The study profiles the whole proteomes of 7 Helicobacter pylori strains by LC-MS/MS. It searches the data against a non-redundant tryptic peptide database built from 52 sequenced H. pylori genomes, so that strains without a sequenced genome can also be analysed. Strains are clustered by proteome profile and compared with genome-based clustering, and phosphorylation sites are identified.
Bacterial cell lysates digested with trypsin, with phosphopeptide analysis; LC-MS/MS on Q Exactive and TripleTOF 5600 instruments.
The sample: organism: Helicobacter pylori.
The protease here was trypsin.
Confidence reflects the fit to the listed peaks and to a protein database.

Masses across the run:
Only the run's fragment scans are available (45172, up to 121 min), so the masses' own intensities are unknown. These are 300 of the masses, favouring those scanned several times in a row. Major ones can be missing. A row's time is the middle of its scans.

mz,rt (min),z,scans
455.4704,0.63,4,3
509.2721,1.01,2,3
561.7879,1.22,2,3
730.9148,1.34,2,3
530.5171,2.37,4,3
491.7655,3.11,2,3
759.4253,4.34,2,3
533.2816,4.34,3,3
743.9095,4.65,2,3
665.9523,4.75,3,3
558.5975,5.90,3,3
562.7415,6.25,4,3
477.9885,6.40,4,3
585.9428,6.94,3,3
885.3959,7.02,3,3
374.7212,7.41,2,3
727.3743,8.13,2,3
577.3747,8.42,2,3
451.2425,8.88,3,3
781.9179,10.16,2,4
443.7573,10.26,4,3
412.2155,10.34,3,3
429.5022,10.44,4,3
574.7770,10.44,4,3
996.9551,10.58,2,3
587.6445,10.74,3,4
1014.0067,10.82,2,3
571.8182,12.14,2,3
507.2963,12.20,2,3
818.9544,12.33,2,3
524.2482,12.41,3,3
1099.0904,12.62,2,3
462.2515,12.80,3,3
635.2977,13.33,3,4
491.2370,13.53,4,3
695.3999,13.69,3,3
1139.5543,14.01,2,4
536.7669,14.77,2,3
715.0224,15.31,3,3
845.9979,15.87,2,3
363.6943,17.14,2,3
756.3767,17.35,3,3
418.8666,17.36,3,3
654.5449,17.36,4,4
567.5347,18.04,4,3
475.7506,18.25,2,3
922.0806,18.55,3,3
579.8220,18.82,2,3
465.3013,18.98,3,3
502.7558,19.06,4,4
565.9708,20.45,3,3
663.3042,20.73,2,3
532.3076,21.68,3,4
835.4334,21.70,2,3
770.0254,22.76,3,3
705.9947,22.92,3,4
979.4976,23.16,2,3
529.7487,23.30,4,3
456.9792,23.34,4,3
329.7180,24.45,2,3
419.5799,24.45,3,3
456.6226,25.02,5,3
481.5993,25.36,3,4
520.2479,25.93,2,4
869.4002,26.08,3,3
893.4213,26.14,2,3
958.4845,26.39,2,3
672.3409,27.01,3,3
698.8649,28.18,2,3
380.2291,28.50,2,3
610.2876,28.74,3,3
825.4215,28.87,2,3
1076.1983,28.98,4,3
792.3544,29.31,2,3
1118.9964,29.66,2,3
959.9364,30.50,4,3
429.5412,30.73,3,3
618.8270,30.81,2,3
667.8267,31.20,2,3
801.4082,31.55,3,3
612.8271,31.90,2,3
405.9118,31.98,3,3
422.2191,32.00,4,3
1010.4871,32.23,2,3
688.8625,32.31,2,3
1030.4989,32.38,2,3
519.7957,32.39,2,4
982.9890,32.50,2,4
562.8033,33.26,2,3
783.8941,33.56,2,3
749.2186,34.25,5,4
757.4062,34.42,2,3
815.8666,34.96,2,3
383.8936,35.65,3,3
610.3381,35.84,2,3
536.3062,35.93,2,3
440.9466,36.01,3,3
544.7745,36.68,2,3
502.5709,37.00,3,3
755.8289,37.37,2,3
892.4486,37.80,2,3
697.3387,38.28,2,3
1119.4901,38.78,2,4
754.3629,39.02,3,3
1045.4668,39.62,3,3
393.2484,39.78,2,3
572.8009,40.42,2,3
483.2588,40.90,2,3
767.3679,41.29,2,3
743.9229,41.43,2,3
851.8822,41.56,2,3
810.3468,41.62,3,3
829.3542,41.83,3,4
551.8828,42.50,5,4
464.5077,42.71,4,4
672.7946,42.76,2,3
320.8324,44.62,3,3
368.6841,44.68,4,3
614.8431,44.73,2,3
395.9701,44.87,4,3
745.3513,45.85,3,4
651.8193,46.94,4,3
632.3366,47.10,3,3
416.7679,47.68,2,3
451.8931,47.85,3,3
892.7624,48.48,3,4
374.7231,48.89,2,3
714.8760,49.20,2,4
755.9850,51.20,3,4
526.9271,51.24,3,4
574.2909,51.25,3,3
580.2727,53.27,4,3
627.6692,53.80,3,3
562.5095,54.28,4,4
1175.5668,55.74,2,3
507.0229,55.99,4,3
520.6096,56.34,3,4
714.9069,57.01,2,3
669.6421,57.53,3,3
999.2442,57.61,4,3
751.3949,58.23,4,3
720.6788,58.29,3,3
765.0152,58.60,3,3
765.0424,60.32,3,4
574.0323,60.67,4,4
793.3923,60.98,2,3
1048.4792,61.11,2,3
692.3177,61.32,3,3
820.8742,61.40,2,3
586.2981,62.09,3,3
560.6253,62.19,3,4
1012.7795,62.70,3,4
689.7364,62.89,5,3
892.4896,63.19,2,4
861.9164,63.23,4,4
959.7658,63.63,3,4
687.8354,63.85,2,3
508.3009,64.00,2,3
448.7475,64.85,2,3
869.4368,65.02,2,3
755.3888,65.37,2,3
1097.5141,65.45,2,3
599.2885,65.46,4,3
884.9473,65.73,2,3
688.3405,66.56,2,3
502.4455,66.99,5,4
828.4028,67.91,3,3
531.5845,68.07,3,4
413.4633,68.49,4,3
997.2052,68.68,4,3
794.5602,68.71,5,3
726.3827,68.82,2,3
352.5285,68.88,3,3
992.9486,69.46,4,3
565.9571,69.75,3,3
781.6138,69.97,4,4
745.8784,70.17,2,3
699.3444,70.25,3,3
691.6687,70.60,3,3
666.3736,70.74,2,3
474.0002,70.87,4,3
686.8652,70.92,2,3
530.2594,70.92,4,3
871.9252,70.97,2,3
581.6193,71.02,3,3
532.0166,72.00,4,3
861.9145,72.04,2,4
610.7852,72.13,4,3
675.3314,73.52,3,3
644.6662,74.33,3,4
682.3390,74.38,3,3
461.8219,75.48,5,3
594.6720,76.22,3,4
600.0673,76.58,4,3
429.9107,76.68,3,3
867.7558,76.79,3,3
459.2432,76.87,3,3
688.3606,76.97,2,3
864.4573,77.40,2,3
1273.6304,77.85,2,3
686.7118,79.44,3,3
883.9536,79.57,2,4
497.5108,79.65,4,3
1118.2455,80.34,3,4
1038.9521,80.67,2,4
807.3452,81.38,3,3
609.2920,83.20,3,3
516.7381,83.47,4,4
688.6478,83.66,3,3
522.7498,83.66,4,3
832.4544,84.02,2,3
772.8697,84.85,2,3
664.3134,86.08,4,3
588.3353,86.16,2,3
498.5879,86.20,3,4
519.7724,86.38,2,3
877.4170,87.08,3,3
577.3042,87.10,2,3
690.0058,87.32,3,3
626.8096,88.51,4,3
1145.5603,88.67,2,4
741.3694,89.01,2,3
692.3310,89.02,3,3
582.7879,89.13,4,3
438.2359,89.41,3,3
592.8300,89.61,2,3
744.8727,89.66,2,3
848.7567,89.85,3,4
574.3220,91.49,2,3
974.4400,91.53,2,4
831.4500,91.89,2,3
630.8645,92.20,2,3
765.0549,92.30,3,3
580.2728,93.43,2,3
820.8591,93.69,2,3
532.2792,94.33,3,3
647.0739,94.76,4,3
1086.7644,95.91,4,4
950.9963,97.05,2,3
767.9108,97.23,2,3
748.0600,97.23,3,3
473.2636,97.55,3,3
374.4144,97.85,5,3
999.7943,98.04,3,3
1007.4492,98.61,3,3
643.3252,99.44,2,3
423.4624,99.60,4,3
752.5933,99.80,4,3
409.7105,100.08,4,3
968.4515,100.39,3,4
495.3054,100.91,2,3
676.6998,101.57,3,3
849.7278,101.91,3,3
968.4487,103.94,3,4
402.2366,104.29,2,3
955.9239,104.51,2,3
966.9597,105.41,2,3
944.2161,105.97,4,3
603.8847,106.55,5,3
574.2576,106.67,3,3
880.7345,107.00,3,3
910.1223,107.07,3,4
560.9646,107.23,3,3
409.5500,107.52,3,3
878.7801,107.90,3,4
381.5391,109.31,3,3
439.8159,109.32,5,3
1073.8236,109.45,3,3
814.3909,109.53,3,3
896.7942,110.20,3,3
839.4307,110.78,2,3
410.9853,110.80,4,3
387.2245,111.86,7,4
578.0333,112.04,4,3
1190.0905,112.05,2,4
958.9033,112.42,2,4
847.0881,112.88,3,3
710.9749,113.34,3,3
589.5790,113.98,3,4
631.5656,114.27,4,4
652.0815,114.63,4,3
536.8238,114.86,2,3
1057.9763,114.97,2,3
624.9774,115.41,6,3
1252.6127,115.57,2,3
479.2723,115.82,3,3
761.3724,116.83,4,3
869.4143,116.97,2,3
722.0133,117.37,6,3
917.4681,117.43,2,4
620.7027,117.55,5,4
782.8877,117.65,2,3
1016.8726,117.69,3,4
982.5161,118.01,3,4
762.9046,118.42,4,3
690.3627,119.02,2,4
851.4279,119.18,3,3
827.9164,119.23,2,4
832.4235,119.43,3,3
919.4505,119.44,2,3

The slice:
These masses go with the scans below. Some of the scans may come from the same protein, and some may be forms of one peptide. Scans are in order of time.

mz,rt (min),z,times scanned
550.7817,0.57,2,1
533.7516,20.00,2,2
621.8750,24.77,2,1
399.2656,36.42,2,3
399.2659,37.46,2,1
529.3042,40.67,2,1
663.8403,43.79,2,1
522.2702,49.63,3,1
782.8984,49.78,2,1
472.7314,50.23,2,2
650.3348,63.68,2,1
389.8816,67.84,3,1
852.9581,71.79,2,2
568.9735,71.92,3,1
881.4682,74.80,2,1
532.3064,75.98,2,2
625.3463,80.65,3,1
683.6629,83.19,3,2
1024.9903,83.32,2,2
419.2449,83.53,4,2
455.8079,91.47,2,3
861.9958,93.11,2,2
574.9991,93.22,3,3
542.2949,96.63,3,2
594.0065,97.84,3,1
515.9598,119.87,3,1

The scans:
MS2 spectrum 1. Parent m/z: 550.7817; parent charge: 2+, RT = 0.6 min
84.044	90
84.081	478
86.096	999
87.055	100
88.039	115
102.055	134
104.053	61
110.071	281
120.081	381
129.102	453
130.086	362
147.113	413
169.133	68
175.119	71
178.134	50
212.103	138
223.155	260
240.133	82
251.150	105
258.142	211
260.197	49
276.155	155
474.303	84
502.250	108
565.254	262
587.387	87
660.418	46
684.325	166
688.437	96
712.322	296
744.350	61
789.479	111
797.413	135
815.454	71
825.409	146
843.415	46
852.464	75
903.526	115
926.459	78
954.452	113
Ranked matches: {"RMYNFLEK": 0.99}
From: Large ribosomal subunit protein uL5 (rplE, P56033)
Peaks accounted for:
84.044  imm(E-H2O)
84.081  imm(K-NH3)
86.096  imm(L/I)
87.055  imm(N)
102.055  imm(E)
104.053  imm(M)
120.081  imm(F)
129.102  y1-H2O+
130.086  y1-NH3+
147.113  y1+
258.142  y2-H2O+
276.155  y2+
565.254  b4+
684.325  a5+
712.322  b5+
797.413  a6+
825.409  b6+
926.459  a7+
954.452  b7+
Probable second peptide in the scan: VPNTTLISVR/2 at m/z 550.33, with y1+ 175.119, y4+ 474.303, y5+ 587.387, y6+ 688.437, y7+ 789.479, y8+ 903.526

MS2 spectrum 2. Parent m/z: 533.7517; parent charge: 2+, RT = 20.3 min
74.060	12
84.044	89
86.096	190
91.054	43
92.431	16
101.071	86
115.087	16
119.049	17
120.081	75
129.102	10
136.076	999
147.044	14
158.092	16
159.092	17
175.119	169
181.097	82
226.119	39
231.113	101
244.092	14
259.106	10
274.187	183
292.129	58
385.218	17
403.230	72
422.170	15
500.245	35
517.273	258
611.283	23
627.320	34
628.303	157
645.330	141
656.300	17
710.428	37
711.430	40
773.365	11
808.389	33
Ranked matches: {"[-17.0265]-QFYQNEVR": 0.99}
From: a variant or close relative of Large ribosomal subunit protein uL5 (rplE, P56033)
Peaks accounted for:
84.044  a1+
101.071  imm(Q)
120.081  imm(F)
136.076  imm(Y)
158.092  y1-NH3+
175.119  y1+
231.113  a2+
244.092  NE internal
259.106  b2+
274.187  y2+
292.129  YQ internal
385.218  y3-H2O+
403.230  y3+
422.170  b3+
500.245  y4-NH3+
517.273  y4+
627.320  y5-H2O+
628.303  y5-NH3+
645.330  y5+
808.389  y6+

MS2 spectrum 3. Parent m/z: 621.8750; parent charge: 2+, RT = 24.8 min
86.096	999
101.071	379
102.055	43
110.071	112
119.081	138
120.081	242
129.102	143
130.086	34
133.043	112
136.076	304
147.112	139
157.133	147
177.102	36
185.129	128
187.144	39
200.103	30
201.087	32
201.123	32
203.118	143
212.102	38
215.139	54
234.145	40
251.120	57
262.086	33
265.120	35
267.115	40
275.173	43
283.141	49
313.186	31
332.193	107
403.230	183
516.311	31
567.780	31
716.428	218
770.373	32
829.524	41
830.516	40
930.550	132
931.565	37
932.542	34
Ranked matches: {"IAQTISLIAGQK": 0.99}
From: Large ribosomal subunit protein uL5 (rplE, P56033)
Peaks accounted for:
86.096  imm(L/I)
101.071  imm(Q)
129.102  y1-H2O+
130.086  y1-NH3+
147.112  y1+
157.133  a2+
185.129  b2+
187.144  TI-CO internal
200.103  AQ internal
201.123  IS internal
215.139  TI internal
275.173  y2+
313.186  b3+
332.193  y3+
403.230  y4+
516.311  y5+
716.428  y7+
930.550  y9+

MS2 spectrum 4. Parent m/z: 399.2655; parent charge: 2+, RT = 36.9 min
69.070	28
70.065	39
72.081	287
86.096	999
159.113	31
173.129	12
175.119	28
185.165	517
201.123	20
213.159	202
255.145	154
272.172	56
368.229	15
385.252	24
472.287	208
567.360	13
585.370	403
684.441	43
Ranked matches: {"IVISLPR": 0.99}
From: Large ribosomal subunit protein uL5 (rplE, P56033)
Peaks accounted for:
70.065  imm(P)
72.081  imm(V)
86.096  imm(L/I)
173.129  IS-CO internal
175.119  y1+
185.165  a2+
201.123  IS internal
213.159  b2+
255.145  y2-NH3+
272.172  y2+
368.229  y3-NH3+
385.252  y3+
472.287  y4+
567.360  y5-H2O+
585.370  y5+
684.441  y6+

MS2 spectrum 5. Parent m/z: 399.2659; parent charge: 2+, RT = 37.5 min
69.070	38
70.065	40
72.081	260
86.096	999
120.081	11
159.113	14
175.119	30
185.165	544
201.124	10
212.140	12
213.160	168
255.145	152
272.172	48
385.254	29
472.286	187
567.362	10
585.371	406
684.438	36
Same precursor as scan 4. Recurring here: scan 4's b2+, y1+, y2+, y3+, y4+, y5+ and y6+.
Ranked matches: {"IVISLPR": 0.99}
From: Large ribosomal subunit protein uL5 (rplE, P56033)
Peaks accounted for:
70.065  imm(P)
72.081  imm(V)
86.096  imm(L/I)
175.119  y1+
185.165  a2+
201.124  IS internal
213.160  b2+
255.145  y2-NH3+
272.172  y2+
385.254  y3+
472.286  y4+
567.362  y5-H2O+
585.371  y5+
684.438  y6+

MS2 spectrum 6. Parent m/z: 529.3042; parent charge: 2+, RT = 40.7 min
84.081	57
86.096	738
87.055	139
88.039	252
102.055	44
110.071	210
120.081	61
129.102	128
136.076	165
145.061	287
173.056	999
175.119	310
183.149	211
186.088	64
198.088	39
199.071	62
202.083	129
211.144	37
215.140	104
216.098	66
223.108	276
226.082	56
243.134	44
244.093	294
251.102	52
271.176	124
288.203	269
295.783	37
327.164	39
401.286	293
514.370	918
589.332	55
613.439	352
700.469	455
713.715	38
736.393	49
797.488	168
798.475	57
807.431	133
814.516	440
Ranked matches: {"DGANSVLILR": 0.99}
From: ABC transporter permease (HGK51_07095, A0ABD7CEK5)
Peaks accounted for:
86.096  imm(L/I)
87.055  imm(N)
88.039  a1+
145.061  a2+
173.056  b2+
175.119  y1+
186.088  AN internal
202.083  NS internal
216.098  a3+
226.082  b3-H2O+
244.093  b3+
271.176  y2-NH3+
288.203  y2+
401.286  y3+
514.370  y4+
613.439  y5+
700.469  y6+
797.488  y7-NH3+
814.516  y7+

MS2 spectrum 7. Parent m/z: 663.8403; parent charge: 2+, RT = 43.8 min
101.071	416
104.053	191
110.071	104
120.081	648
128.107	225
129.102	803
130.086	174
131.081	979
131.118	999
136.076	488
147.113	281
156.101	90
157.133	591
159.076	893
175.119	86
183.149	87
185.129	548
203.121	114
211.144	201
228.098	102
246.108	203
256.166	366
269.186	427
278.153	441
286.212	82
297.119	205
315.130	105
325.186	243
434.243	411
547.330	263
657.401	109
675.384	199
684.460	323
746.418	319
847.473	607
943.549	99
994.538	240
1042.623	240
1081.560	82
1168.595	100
Ranked matches: {"SASSFTAQIGVMK": 0.99}
From: ABC transporter permease (HGK51_07095, A0ABD7CEK5)
Peaks accounted for:
101.071  imm(Q)
104.053  imm(M)
120.081  imm(F)
129.102  y1-H2O+
130.086  y1-NH3+
131.081  a2+
147.113  y1+
159.076  b2+
228.098  b3-H2O+
246.108  b3+
278.153  y2+
315.130  b4-H2O+
434.243  y4+
547.330  y5+
675.384  y6+
746.418  y7+
847.473  y8+
994.538  y9+
1081.560  y10+
1168.595  y11+

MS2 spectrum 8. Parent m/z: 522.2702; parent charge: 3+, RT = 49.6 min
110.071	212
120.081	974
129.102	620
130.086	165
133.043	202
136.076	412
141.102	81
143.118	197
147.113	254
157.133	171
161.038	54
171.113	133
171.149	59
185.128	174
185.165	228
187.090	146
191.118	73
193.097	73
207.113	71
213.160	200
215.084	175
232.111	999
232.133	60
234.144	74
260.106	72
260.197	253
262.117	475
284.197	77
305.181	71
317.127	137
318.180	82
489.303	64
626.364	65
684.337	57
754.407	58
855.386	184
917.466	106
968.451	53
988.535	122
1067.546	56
Ranked matches: {"C[+57.0215]VGLFAYQHAIASK": 0.99}
From: Diaminopimelate epimerase (dapF, O25290)
Peaks accounted for:
110.071  imm(H)
120.081  imm(F)
129.102  y1-H2O+
130.086  y1-NH3+
133.043  a1+
136.076  imm(Y)
143.118  GL-CO internal
147.113  y1+
157.133  AI-CO internal
171.113  GL internal
185.128  AI internal
232.111  a2+
234.144  y2+
260.106  b2+
305.181  y3+
317.127  b3+
318.180  GLF internal
489.303  y5+
626.364  y6+

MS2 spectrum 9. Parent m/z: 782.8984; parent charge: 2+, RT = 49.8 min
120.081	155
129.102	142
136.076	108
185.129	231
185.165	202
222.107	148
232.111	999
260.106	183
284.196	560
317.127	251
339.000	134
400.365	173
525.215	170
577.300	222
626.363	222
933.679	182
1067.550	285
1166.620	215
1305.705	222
The same neutral mass as scan 8, at another charge and at about the same time. Recurring here: that scan's b2+, b3+ and y6+.
Ranked matches: {"C[+57.0215]VGLFAYQHAIASK": 0.60}
From: Diaminopimelate epimerase (dapF, O25290), if the peptide is right
Peaks accounted for:
120.081  imm(F)
129.102  y1-H2O+
136.076  imm(Y)
185.129  AI internal
232.111  a2+
260.106  b2+
317.127  b3+
626.363  y6+
1305.705  y12+

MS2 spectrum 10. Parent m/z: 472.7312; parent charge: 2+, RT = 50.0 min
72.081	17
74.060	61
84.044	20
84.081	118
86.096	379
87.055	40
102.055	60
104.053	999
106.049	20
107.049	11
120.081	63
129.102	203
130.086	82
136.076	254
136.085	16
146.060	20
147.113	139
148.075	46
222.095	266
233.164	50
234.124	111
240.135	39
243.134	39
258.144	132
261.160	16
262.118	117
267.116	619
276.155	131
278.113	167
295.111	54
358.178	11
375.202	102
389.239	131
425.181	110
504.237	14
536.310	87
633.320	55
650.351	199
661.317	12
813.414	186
Ranked matches: {"MYNFLEK": 0.99}
From: Large ribosomal subunit protein uL5 (rplE, P56033)
Peaks accounted for:
84.044  imm(E-H2O)
84.081  imm(K-NH3)
86.096  imm(L/I)
87.055  imm(N)
102.055  imm(E)
104.053  imm(M)
120.081  imm(F)
129.102  y1-H2O+
130.086  y1-NH3+
136.076  imm(Y)
147.113  y1+
233.164  FL-CO internal
234.124  NF-CO internal
243.134  LE internal
258.144  y2-H2O+
261.160  FL internal
262.118  NF internal
267.116  a2+
276.155  y2+
278.113  YN internal
295.111  b2+
375.202  NFL internal
389.239  y3+
425.181  YNF internal
536.310  y4+
633.320  y5-NH3+
650.351  y5+
813.414  y6+

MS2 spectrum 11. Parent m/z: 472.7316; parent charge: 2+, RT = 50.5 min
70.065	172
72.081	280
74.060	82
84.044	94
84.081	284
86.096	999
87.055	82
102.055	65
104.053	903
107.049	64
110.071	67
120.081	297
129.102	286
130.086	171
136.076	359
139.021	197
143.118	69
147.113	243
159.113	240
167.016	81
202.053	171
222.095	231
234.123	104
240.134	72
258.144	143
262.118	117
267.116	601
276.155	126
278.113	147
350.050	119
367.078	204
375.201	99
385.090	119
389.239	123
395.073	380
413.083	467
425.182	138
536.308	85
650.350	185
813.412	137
Same precursor as scan 10. Shared peaks include scan 10's y1+, y2+, y3+, y4+, y5+ and y6+.
Ranked matches: {"MYNFLEK": 0.99}
From: Large ribosomal subunit protein uL5 (rplE, P56033)
Peaks accounted for:
84.044  imm(E-H2O)
84.081  imm(K-NH3)
86.096  imm(L/I)
87.055  imm(N)
102.055  imm(E)
104.053  imm(M)
120.081  imm(F)
129.102  y1-H2O+
130.086  y1-NH3+
136.076  imm(Y)
147.113  y1+
234.123  NF-CO internal
258.144  y2-H2O+
262.118  NF internal
267.116  a2+
276.155  y2+
278.113  YN internal
375.201  NFL internal
389.239  y3+
425.182  YNF internal
536.308  y4+
650.350  y5+
813.412  y6+

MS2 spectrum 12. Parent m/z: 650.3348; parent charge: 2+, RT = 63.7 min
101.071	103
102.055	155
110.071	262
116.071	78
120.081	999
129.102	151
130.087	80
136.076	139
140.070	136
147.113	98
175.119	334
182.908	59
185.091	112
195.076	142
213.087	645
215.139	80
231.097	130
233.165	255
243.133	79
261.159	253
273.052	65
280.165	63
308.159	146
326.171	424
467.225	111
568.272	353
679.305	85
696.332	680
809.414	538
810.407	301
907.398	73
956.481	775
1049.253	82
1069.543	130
Ranked matches: {"ETIFLQTYER": 0.99}
From: Diaminopimelate epimerase (dapF, O25290)
Peaks accounted for:
101.071  imm(Q)
102.055  a1+
120.081  imm(F)
136.076  imm(Y)
175.119  y1+
213.087  b2-H2O+
215.139  TI internal
231.097  b2+
233.165  IF-CO internal
261.159  IF internal
326.171  b3-H2O+
467.225  y3+
568.272  y4+
679.305  y5-NH3+
696.332  y5+
809.414  y6+
956.481  y7+

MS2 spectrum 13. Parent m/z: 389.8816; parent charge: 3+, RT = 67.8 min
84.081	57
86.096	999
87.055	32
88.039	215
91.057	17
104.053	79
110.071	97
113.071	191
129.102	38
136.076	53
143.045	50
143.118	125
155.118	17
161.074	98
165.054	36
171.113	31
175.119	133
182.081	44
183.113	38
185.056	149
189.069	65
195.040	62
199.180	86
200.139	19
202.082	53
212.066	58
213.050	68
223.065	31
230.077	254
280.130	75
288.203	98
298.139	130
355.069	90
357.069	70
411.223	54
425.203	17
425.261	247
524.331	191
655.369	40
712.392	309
Ranked matches: {"DNIIGMVHIR": 0.99}
From: HlyC/CorC family transporter (EC574_05195, A0A221J920)
Peaks accounted for:
86.096  imm(L/I)
87.055  imm(N)
88.039  a1+
104.053  imm(M)
110.071  imm(H)
143.118  IG-CO internal
161.074  GM-CO internal
171.113  IG internal
175.119  y1+
189.069  GM internal
202.082  a2+
212.066  b2-H2O+
213.050  b2-NH3+
230.077  b2+
288.203  y2+
425.261  y3+
524.331  y4+
655.369  y5+
712.392  y6+

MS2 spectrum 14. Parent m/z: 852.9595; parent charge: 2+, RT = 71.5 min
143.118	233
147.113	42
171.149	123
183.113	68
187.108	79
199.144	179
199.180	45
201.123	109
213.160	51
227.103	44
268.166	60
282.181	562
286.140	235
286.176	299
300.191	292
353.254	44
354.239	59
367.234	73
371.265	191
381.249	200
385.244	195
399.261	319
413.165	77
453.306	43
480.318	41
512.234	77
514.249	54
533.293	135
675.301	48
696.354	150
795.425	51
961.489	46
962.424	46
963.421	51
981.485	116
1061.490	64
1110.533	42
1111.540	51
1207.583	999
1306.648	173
Ranked matches: {"ISVVVPEGEVYTGEVK": 0.99}
From: ATP synthase epsilon chain (atpC, P56084)
Peaks accounted for:
147.113  y1+
171.149  VV-CO internal
183.113  b2-H2O+
187.108  SV internal
199.144  VV internal
201.123  b2+
227.103  PE internal
268.166  SVV-H2O internal
282.181  b3-H2O+
286.140  GEV internal
286.176  SVV internal
300.191  b3+
371.265  a4+
381.249  b4-H2O+
385.244  SVVV internal
399.261  b4+
413.165  PEGE internal
480.318  b5-H2O+
512.234  PEGEV internal
533.293  y5+
675.301  PEGEVY internal
696.354  y6+
795.425  y7+
981.485  y9+
1110.533  y10+
1111.540  y10+ isotope
1207.583  y11+
1306.648  y12+

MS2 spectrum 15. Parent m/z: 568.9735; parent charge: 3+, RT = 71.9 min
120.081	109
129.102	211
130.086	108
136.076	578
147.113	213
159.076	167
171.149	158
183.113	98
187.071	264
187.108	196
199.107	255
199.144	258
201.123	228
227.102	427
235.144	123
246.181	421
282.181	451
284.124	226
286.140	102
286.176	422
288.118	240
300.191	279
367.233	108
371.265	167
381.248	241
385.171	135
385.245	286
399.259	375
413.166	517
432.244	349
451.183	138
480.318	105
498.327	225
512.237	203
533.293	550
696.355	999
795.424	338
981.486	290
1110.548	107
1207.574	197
Same neutral mass as scan 14, in a different charge state and at about the same time. Shared peaks include scan 14's b3+, b4+, y1+, y5+, y6+, y7+, y9+ and y11+.
Ranked matches: {"ISVVVPEGEVYTGEVK": 0.99}
From: ATP synthase epsilon chain (atpC, P56084)
Peaks accounted for:
129.102  y1-H2O+
130.086  y1-NH3+
136.076  imm(Y)
147.113  y1+
159.076  TG internal
171.149  VV-CO internal
183.113  b2-H2O+
187.071  EG internal
187.108  SV internal
199.107  PE-CO internal
199.144  VV internal
201.123  b2+
227.102  PE internal
246.181  y2+
282.181  b3-H2O+
284.124  PEG internal
286.140  GEV internal
286.176  SVV internal
288.118  TGE internal
300.191  b3+
371.265  a4+
381.248  b4-H2O+
385.245  SVVV internal
399.259  b4+
413.166  PEGE internal
432.244  y4+
451.183  YTGE internal
480.318  b5-H2O+
498.327  b5+
512.237  PEGEV internal
533.293  y5+
696.355  y6+
795.424  y7+
981.486  y9+
1207.574  y11+

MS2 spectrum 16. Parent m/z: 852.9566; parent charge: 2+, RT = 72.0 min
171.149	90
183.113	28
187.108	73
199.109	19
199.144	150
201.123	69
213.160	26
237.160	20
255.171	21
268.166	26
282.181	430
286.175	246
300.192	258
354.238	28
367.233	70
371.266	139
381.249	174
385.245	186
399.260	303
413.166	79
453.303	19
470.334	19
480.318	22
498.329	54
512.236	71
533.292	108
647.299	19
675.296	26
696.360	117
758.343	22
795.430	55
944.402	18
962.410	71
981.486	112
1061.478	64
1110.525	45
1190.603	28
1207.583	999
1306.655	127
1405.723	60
Same neutral mass as scan 15, at another charge and at about the same time. Recurring here: that scan's b3+, b4+, b5+, y5+, y6+, y7+, y9+ and y11+.
Ranked matches: {"ISVVVPEGEVYTGEVK": 0.99}
From: ATP synthase epsilon chain (atpC, P56084)
Peaks accounted for:
171.149  VV-CO internal
183.113  b2-H2O+
187.108  SV internal
199.144  VV internal
201.123  b2+
268.166  SVV-H2O internal
282.181  b3-H2O+
286.175  SVV internal
300.192  b3+
371.266  a4+
381.249  b4-H2O+
385.245  SVVV internal
399.260  b4+
413.166  PEGE internal
470.334  a5+
480.318  b5-H2O+
498.329  b5+
512.236  PEGEV internal
533.292  y5+
675.296  PEGEVY internal
696.360  y6+
795.430  y7+
981.486  y9+
1110.525  y10+
1207.583  y11+
1306.655  y12+
1405.723  y13+

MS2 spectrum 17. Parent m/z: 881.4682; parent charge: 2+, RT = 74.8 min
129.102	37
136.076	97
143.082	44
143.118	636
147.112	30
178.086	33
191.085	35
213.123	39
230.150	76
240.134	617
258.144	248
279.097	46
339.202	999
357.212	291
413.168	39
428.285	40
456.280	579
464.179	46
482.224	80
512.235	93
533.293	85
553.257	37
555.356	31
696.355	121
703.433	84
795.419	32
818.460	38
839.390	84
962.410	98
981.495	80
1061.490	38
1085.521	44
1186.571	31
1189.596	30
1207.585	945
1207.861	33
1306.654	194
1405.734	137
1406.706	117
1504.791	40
Against scan 14, the neutral mass is about 57.02 Da heavier. Shared peaks include scan 14's y1+, y5+, y6+, y7+, y9+, y11+ and y12+. Shifted by that mass: scan 14's b2+ to 258.144, b3+ to 357.212, b4+ to 456.280.
Ranked matches: {"[+57.0215]-ISVVVPEGEVYTGEVK": 0.70}
From: ATP synthase epsilon chain (atpC, P56084), if the peptide is right
Peaks accounted for:
129.102  y1-H2O+
136.076  imm(Y)
143.118  a1+
147.112  y1+
230.150  a2+
240.134  b2-H2O+
258.144  b2+
339.202  b3-H2O+
357.212  b3+
413.168  PEGE internal
428.285  a4+
456.280  b4+
512.235  PEGEV internal
533.293  y5+
555.356  b5+
696.355  y6+
795.419  y7+
981.495  y9+
1189.596  y11-H2O+
1207.585  y11+
1306.654  y12+
1405.734  y13+
1504.791  y14+

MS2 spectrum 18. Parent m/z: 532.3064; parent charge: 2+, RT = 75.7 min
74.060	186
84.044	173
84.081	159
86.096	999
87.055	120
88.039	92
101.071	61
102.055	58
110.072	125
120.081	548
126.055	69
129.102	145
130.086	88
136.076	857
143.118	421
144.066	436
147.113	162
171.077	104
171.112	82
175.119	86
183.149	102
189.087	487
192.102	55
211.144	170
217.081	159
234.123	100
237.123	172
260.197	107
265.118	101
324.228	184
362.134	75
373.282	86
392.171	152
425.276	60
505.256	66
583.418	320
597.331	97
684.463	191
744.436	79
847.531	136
Ranked matches: {"DTYTPLLLK": 0.99}
From: Adenosylmethionine-8-amino-7-oxononanoate aminotransferase (bioA, Q9ZKM5)
Peaks accounted for:
74.060  imm(T)
84.081  imm(K-NH3)
86.096  imm(L/I)
88.039  a1+
129.102  y1-H2O+
130.086  y1-NH3+
136.076  imm(Y)
147.113  y1+
183.149  PL-CO internal
189.087  a2+
211.144  PL internal
217.081  b2+
237.123  TY-CO internal
260.197  y2+
265.118  TY internal
324.228  PLL internal
362.134  b3-H2O+
373.282  y3+
425.276  TPLL internal
583.418  y5+
684.463  y6+
847.531  y7+

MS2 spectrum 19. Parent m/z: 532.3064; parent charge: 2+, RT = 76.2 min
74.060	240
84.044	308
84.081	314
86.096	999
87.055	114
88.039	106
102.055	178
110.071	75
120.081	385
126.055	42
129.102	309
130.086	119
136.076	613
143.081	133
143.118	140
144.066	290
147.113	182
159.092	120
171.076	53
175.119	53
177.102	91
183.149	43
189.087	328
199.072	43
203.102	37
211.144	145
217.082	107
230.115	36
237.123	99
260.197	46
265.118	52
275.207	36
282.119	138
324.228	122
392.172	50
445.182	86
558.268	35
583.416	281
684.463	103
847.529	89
The same precursor as scan 18. Shared peaks include that scan's b2+, y1+, y2+, y5+, y6+ and y7+.
Ranked matches: {"DTYTPLLLK": 0.99}
From: Adenosylmethionine-8-amino-7-oxononanoate aminotransferase (bioA, Q9ZKM5)
Peaks accounted for:
74.060  imm(T)
84.081  imm(K-NH3)
86.096  imm(L/I)
88.039  a1+
129.102  y1-H2O+
130.086  y1-NH3+
136.076  imm(Y)
147.113  y1+
183.149  PL-CO internal
189.087  a2+
199.072  b2-H2O+
211.144  PL internal
217.082  b2+
237.123  TY-CO internal
260.197  y2+
265.118  TY internal
324.228  PLL internal
583.416  y5+
684.463  y6+
847.529  y7+

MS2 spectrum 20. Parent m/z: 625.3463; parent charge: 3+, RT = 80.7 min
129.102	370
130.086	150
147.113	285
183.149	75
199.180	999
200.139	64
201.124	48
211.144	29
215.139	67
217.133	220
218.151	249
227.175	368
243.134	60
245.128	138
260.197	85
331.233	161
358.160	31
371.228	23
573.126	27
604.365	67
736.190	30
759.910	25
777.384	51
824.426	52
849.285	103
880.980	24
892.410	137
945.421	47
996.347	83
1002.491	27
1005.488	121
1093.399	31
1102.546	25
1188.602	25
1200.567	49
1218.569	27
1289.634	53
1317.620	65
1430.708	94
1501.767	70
Ranked matches: {"LLEDASSDRLAVSSVLAK": 0.90}
From: ATP synthase epsilon chain (atpC, P56084)
Peaks accounted for:
129.102  y1-H2O+
130.086  y1-NH3+
147.113  y1+
199.180  a2+
200.139  y2-H2O+
201.124  y2-NH3+
215.139  LE-CO internal
218.151  y2+
227.175  b2+
243.134  LE internal
331.233  y3+
358.160  LED internal
371.228  LAVS internal
604.365  y6+
759.910  y15++
824.426  y16++
880.980  y17++
1501.767  y15-NH3+

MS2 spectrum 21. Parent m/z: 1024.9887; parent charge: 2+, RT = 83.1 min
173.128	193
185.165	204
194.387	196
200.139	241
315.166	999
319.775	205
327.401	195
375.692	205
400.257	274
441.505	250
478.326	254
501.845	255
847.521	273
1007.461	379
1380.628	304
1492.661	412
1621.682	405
Ranked matches: {"SLNIELC[+57.0215]NVSENNAC[+57.0215]ALK": 0.60}
From: ABC transporter permease (HGK51_07095, A0ABD7CEK5), if the peptide is right
Peaks accounted for:
173.128  a2+
315.166  b3+
1492.661  y13+

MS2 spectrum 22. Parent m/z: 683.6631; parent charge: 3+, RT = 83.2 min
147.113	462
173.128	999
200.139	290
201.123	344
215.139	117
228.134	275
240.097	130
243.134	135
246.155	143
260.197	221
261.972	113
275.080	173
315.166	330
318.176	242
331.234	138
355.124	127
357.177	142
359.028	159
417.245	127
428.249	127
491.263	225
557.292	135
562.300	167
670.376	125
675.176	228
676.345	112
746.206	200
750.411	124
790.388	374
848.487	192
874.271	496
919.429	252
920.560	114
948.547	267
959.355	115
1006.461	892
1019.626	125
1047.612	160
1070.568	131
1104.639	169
Ranked matches: {"SLNIELC[+57.0215]NVSENNAC[+57.0215]ALK": 0.99}
From: ABC transporter permease (HGK51_07095, A0ABD7CEK5)
Peaks accounted for:
147.113  y1+
173.128  a2+
200.139  LN-CO internal
201.123  b2+
215.139  IE-CO internal
228.134  LN internal
243.134  IE internal
260.197  y2+
275.080  C[+57.0215]N internal
315.166  b3+
331.234  y3+
357.177  NIE internal
428.249  b4+
491.263  y4+
557.292  b5+
562.300  y5+
670.376  b6+
676.345  y6+
790.388  y7+
919.429  y8+
1006.461  y9+

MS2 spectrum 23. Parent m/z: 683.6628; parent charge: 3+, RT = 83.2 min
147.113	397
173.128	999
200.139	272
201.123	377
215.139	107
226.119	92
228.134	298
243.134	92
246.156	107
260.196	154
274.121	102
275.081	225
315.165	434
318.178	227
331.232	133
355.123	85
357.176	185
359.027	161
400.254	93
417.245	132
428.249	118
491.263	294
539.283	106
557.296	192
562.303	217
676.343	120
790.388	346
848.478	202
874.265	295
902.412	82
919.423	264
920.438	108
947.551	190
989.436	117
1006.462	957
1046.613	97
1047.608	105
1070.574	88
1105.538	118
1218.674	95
The same precursor as scan 22 and at about the same time. The peaks in common include that scan's y2+, y3+, y4+, y5+, y6+, y7+, y8+ and y9+.
Ranked matches: {"SLNIELC[+57.0215]NVSENNAC[+57.0215]ALK": 0.99}
From: ABC transporter permease (HGK51_07095, A0ABD7CEK5)
Peaks accounted for:
147.113  y1+
173.128  a2+
200.139  LN-CO internal
201.123  b2+
215.139  IE-CO internal
228.134  LN internal
243.134  IE internal
260.196  y2+
274.121  LC[+57.0215] internal
275.081  C[+57.0215]N internal
315.165  b3+
331.232  y3+
357.176  NIE internal
400.254  a4+
428.249  b4+
491.263  y4+
539.283  b5-H2O+
557.296  b5+
562.303  y5+
676.343  y6+
790.388  y7+
902.412  y8-NH3+
919.423  y8+
989.436  y9-NH3+
1006.462  y9+
1105.538  y10+

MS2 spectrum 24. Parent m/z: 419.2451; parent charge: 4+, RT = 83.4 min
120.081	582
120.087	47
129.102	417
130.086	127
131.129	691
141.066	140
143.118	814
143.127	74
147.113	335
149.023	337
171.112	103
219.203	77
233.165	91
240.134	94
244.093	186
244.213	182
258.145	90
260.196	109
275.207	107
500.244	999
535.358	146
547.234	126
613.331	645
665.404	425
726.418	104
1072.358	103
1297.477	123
Ranked matches: {"ERVDILADGAVFIKK": 0.90}
From: ATP synthase epsilon chain (atpC, P56084)
Peaks accounted for:
120.081  imm(F)
129.102  y1-H2O+
130.086  y1-NH3+
143.118  AV-CO internal
147.113  y1+
171.112  AV internal
244.093  ADG internal
275.207  y2+
500.244  b4+
535.358  y4+
613.331  b5+
726.418  b6+

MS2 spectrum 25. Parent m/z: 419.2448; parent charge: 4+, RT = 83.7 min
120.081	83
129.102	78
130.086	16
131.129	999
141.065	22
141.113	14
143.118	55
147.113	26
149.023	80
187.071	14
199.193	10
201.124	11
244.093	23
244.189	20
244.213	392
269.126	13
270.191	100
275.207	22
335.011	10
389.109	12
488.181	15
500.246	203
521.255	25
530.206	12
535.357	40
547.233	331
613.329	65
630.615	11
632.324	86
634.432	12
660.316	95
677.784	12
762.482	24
Same precursor as scan 24 and at about the same time. The peaks in common include that scan's b4+, b5+, y1+, y2+ and y4+.
Ranked matches: {"ERVDILADGAVFIKK": 0.99}
From: ATP synthase epsilon chain (atpC, P56084)
Peaks accounted for:
120.081  imm(F)
129.102  y1-H2O+
130.086  y1-NH3+
147.113  y1+
269.126  b2-NH3+
275.207  y2+
500.246  b4+
535.357  y4+
613.329  b5+
634.432  y5+
762.482  y7+

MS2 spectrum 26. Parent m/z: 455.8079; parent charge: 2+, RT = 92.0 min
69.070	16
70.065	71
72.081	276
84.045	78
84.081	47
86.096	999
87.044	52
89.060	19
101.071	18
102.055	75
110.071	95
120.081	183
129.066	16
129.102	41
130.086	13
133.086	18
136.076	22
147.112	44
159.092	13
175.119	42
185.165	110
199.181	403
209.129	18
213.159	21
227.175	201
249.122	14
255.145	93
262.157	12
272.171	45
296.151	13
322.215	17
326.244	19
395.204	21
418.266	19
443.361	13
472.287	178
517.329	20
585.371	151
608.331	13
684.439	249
Against scan 5, the neutral mass is about 113.08 Da heavier. The peaks in common include that scan's y1+, y2+, y4+, y5+ and y6+. Shifted by that mass: that scan's b2+ to 326.244 (b3+ here).
Ranked matches: {"LIVISLPR": 0.99}
From: Large ribosomal subunit protein uL5 (rplE, P56033)
Peaks accounted for:
70.065  imm(P)
72.081  imm(V)
86.096  imm(L/I)
175.119  y1+
185.165  IV-CO internal
199.181  a2+
213.159  IV internal
227.175  b2+
255.145  y2-NH3+
272.171  y2+
326.244  b3+
472.287  y4+
585.371  y5+
684.439  y6+

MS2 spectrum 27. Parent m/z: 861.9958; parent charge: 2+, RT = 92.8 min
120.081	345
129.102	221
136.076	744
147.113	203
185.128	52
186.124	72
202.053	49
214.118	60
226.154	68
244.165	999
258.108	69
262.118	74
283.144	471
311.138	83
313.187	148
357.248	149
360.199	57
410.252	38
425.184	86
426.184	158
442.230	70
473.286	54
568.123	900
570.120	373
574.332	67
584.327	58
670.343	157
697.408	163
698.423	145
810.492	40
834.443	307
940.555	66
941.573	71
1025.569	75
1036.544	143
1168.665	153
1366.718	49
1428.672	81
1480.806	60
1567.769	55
Ranked matches: {"LAQELDIKNPMLLPK": 0.99}
From: Large ribosomal subunit protein uL5 (rplE, P56033)
Peaks accounted for:
129.102  y1-H2O+
147.113  y1+
185.128  b2+
226.154  y2-H2O+
244.165  y2+
313.187  b3+
357.248  y3+
442.230  b4+
670.343  b6+
698.423  y6+
940.555  y8+
1025.569  b9+
1168.665  y10+
1366.718  b12+

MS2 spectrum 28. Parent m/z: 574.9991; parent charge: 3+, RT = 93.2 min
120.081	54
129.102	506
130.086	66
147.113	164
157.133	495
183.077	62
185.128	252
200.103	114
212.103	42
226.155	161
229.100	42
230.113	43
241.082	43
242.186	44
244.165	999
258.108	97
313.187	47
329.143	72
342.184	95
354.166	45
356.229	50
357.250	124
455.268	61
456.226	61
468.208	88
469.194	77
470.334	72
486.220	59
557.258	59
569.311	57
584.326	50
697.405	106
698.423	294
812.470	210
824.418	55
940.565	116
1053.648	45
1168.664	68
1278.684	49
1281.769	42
The same neutral mass as scan 27, in a different charge state and at about the same time. Recurring here: scan 27's b2+, b3+, y1+, y2+, y3+, y6+, y8+ and y10+.
Ranked matches: {"LAQELDIKNPMLLPK": 0.99}
From: Large ribosomal subunit protein uL5 (rplE, P56033)
Peaks accounted for:
129.102  y1-H2O+
130.086  y1-NH3+
147.113  y1+
157.133  a2+
185.128  b2+
200.103  AQ internal
212.103  NP internal
226.155  y2-H2O+
229.100  PM internal
230.113  QE-CO internal
242.186  IK internal
244.165  y2+
258.108  QE internal
313.187  b3+
329.143  AQE internal
342.184  PML internal
356.229  IKN internal
357.250  y3+
455.268  PMLL internal
456.226  NPML internal
470.334  y4+
486.220  QELD internal
698.423  y6+
812.470  y7+
940.565  y8+
1053.648  y9+
1168.664  y10+
1281.769  y11+

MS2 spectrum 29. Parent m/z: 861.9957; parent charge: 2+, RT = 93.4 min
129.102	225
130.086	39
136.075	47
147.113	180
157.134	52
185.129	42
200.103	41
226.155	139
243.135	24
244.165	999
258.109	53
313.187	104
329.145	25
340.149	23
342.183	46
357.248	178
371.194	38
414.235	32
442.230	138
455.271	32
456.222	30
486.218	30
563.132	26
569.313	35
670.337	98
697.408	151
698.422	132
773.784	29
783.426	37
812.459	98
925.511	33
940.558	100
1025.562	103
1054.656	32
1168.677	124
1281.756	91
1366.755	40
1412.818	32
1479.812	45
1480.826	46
Same precursor as scan 27. Recurring here: scan 27's b6+, b9+, y1+, y2+, y3+, y6+, y8+ and y10+.
Ranked matches: {"LAQELDIKNPMLLPK": 0.99}
From: Large ribosomal subunit protein uL5 (rplE, P56033)
Peaks accounted for:
129.102  y1-H2O+
130.086  y1-NH3+
147.113  y1+
157.134  a2+
185.129  b2+
200.103  AQ internal
226.155  y2-H2O+
243.135  EL internal
244.165  y2+
258.109  QE internal
313.187  b3+
329.145  AQE internal
342.183  PML internal
357.248  y3+
371.194  QEL internal
414.235  a4+
442.230  b4+
455.271  PMLL internal
486.218  QELD internal
670.337  b6+
698.422  y6+
783.426  b7+
812.459  y7+
940.558  y8+
1025.562  b9+
1168.677  y10+
1281.756  y11+
1366.755  b12+
1479.812  b13+
1480.826  b13+ isotope

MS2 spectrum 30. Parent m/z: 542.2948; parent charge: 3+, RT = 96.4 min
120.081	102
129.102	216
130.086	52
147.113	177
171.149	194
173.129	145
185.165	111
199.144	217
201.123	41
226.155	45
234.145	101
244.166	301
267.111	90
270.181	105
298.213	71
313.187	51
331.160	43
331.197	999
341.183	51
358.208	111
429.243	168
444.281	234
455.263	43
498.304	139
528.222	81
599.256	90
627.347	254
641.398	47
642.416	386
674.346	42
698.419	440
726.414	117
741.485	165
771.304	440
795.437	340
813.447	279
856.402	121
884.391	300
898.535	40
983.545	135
Ranked matches: {"HEGFGADGLVVVLPSK": 0.99}
From: Diaminopimelate epimerase (dapF, O25290)
Peaks accounted for:
120.081  imm(F)
129.102  y1-H2O+
130.086  y1-NH3+
147.113  y1+
171.149  VV-CO internal
199.144  VV internal
234.145  y2+
267.111  b2+
270.181  GLV internal
298.213  VVV internal
313.187  y3-H2O+
331.197  y3+
444.281  y4+
528.222  b5+
599.256  b6+
642.416  y6+
741.485  y7+
771.304  b8+
884.391  b9+
Probable second peptide in the scan: LRIDEVSIGVIANPK/3 at m/z 541.98, with y2+ 244.166, y3+ 358.208, y4+ 429.243, b4+ 498.304, b5+ 627.347, y6+ 641.398, y7+ 698.419, b6+ 726.414, b7+ 813.447, y9+ 898.535, b9+ 983.545

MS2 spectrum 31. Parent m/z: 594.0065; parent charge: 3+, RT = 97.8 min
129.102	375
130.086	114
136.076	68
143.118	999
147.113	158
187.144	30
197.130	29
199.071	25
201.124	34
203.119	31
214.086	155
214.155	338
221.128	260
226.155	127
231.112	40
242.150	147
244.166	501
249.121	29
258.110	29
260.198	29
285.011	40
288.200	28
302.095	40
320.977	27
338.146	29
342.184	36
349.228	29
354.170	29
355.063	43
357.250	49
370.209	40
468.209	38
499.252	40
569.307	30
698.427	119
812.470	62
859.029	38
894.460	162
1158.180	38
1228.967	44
Against scan 27, this peptide measures about 57.02 Da heavier. The peaks in common include that scan's y1+, y2+, y3+ and y6+. Moved by the same mass: that scan's b2+ to 242.150, b3+ to 370.209, b4+ to 499.252.
Ranked matches: {"[+57.0215]-LAQELDIKNPMLLPK": 0.75}
From: Large ribosomal subunit protein uL5 (rplE, P56033), if the peptide is right
Peaks accounted for:
129.102  y1-H2O+
130.086  y1-NH3+
143.118  a1+
147.113  y1+
214.155  a2+
226.155  y2-H2O+
242.150  b2+
244.166  y2+
258.110  QE internal
342.184  PML internal
357.250  y3+
370.209  b3+
499.252  b4+
698.427  y6+
812.470  y7+

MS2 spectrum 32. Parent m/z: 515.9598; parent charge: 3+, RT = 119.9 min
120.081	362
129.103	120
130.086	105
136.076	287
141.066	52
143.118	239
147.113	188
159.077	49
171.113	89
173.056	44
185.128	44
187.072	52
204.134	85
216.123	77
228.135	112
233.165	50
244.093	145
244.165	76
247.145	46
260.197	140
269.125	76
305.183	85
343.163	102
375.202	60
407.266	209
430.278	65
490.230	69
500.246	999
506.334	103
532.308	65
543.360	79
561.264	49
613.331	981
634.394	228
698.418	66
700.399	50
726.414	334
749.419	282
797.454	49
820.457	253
Relative to scan 25, the neutral mass is about 128.09 Da lighter. Shared peaks include scan 25's b4+, b5+ and y1+. Moved by the same mass: that scan's y4+ to 407.266 (y3+ here), y5+ to 506.334 (y4+ here), y7+ to 634.394 (y6+ here).
Ranked matches: {"ERVDILADGAVFIK": 0.99}
From: ATP synthase epsilon chain (atpC, P56084)
Peaks accounted for:
120.081  imm(F)
129.103  y1-H2O+
130.086  y1-NH3+
143.118  AV-CO internal
147.113  y1+
159.077  AD-CO internal
171.113  AV internal
173.056  DG internal
185.128  LA internal
187.072  AD internal
204.134  y3++
228.135  GAV internal
244.093  ADG internal
247.145  VF internal
260.197  y2+
269.125  b2-NH3+
343.163  DGAV internal
375.202  GAVF internal
407.266  y3+
500.246  b4+
506.334  y4+
613.331  b5+
634.394  y6+
698.418  a6+
700.399  y13-NH3++
726.414  b6+
749.419  y7+
797.454  b7+
820.457  y8+

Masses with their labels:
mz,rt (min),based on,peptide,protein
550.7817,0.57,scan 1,RMYNFLEK,rplE
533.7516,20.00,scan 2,[-17.0265]-QFYQNEVR,a variant or close relative of rplE
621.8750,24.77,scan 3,IAQTISLIAGQK,rplE
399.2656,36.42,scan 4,IVISLPR,rplE
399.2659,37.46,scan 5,IVISLPR,rplE
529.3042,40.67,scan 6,DGANSVLILR,ABC transporter permease (A0ABD7CEK5)
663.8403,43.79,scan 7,SASSFTAQIGVMK,ABC transporter permease (A0ABD7CEK5)
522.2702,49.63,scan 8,C[+57.0215]VGLFAYQHAIASK,dapF
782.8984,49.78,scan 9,C[+57.0215]VGLFAYQHAIASK (uncertain),"dapF, if the peptide is right"
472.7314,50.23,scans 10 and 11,MYNFLEK,rplE
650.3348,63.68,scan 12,ETIFLQTYER,dapF
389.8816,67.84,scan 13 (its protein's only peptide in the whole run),DNIIGMVHIR,HlyC/CorC family transporter (A0A221J920) (rests on one peptide)
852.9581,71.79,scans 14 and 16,ISVVVPEGEVYTGEVK,atpC
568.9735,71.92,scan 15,ISVVVPEGEVYTGEVK,atpC
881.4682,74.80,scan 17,[+57.0215]-ISVVVPEGEVYTGEVK (uncertain),"atpC, if the peptide is right"
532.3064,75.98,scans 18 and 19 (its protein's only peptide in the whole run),DTYTPLLLK,bioA (rests on one peptide)
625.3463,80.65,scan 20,LLEDASSDRLAVSSVLAK,atpC
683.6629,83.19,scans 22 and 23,SLNIELC[+57.0215]NVSENNAC[+57.0215]ALK,ABC transporter permease (A0ABD7CEK5)
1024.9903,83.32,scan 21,SLNIELC[+57.0215]NVSENNAC[+57.0215]ALK (uncertain),"ABC transporter permease (A0ABD7CEK5), if the peptide is right"
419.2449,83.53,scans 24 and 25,ERVDILADGAVFIKK,atpC
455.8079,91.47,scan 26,LIVISLPR,rplE
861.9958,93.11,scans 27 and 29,LAQELDIKNPMLLPK,rplE
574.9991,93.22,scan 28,LAQELDIKNPMLLPK,rplE
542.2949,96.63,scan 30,HEGFGADGLVVVLPSK,dapF
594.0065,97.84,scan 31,[+57.0215]-LAQELDIKNPMLLPK (uncertain),"rplE, if the peptide is right"
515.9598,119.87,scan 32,ERVDILADGAVFIK,atpC

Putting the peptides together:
- Scans 1, 2, 3, 4, 5, 10, 11, 26, 27, 28 and 29: 7 peptides of Large ribosomal subunit protein uL5 (rplE, P56033) or of its close relatives. Scan 31 may belong here too.
- Scans 6, 7, 22 and 23: 3 peptides of ABC transporter permease (HGK51_07095, A0ABD7CEK5). These scans cover residues 14-23, 75-92 and 228-240 of its 377 residues. Scan 21 may belong here too.
- Scans 8, 12 and 30: 3 peptides of Diaminopimelate epimerase (dapF, O25290). These scans cover residues 35-50, 75-88 and 191-200 of its 273 residues. Scan 9 may belong here too.
- Scans 14, 15, 16, 20, 24, 25 and 32: 4 peptides of ATP synthase epsilon chain (atpC, P56084). These scans cover residues 6-21, 73-87 and 102-119 of its 123 residues. Scan 17 may belong here too.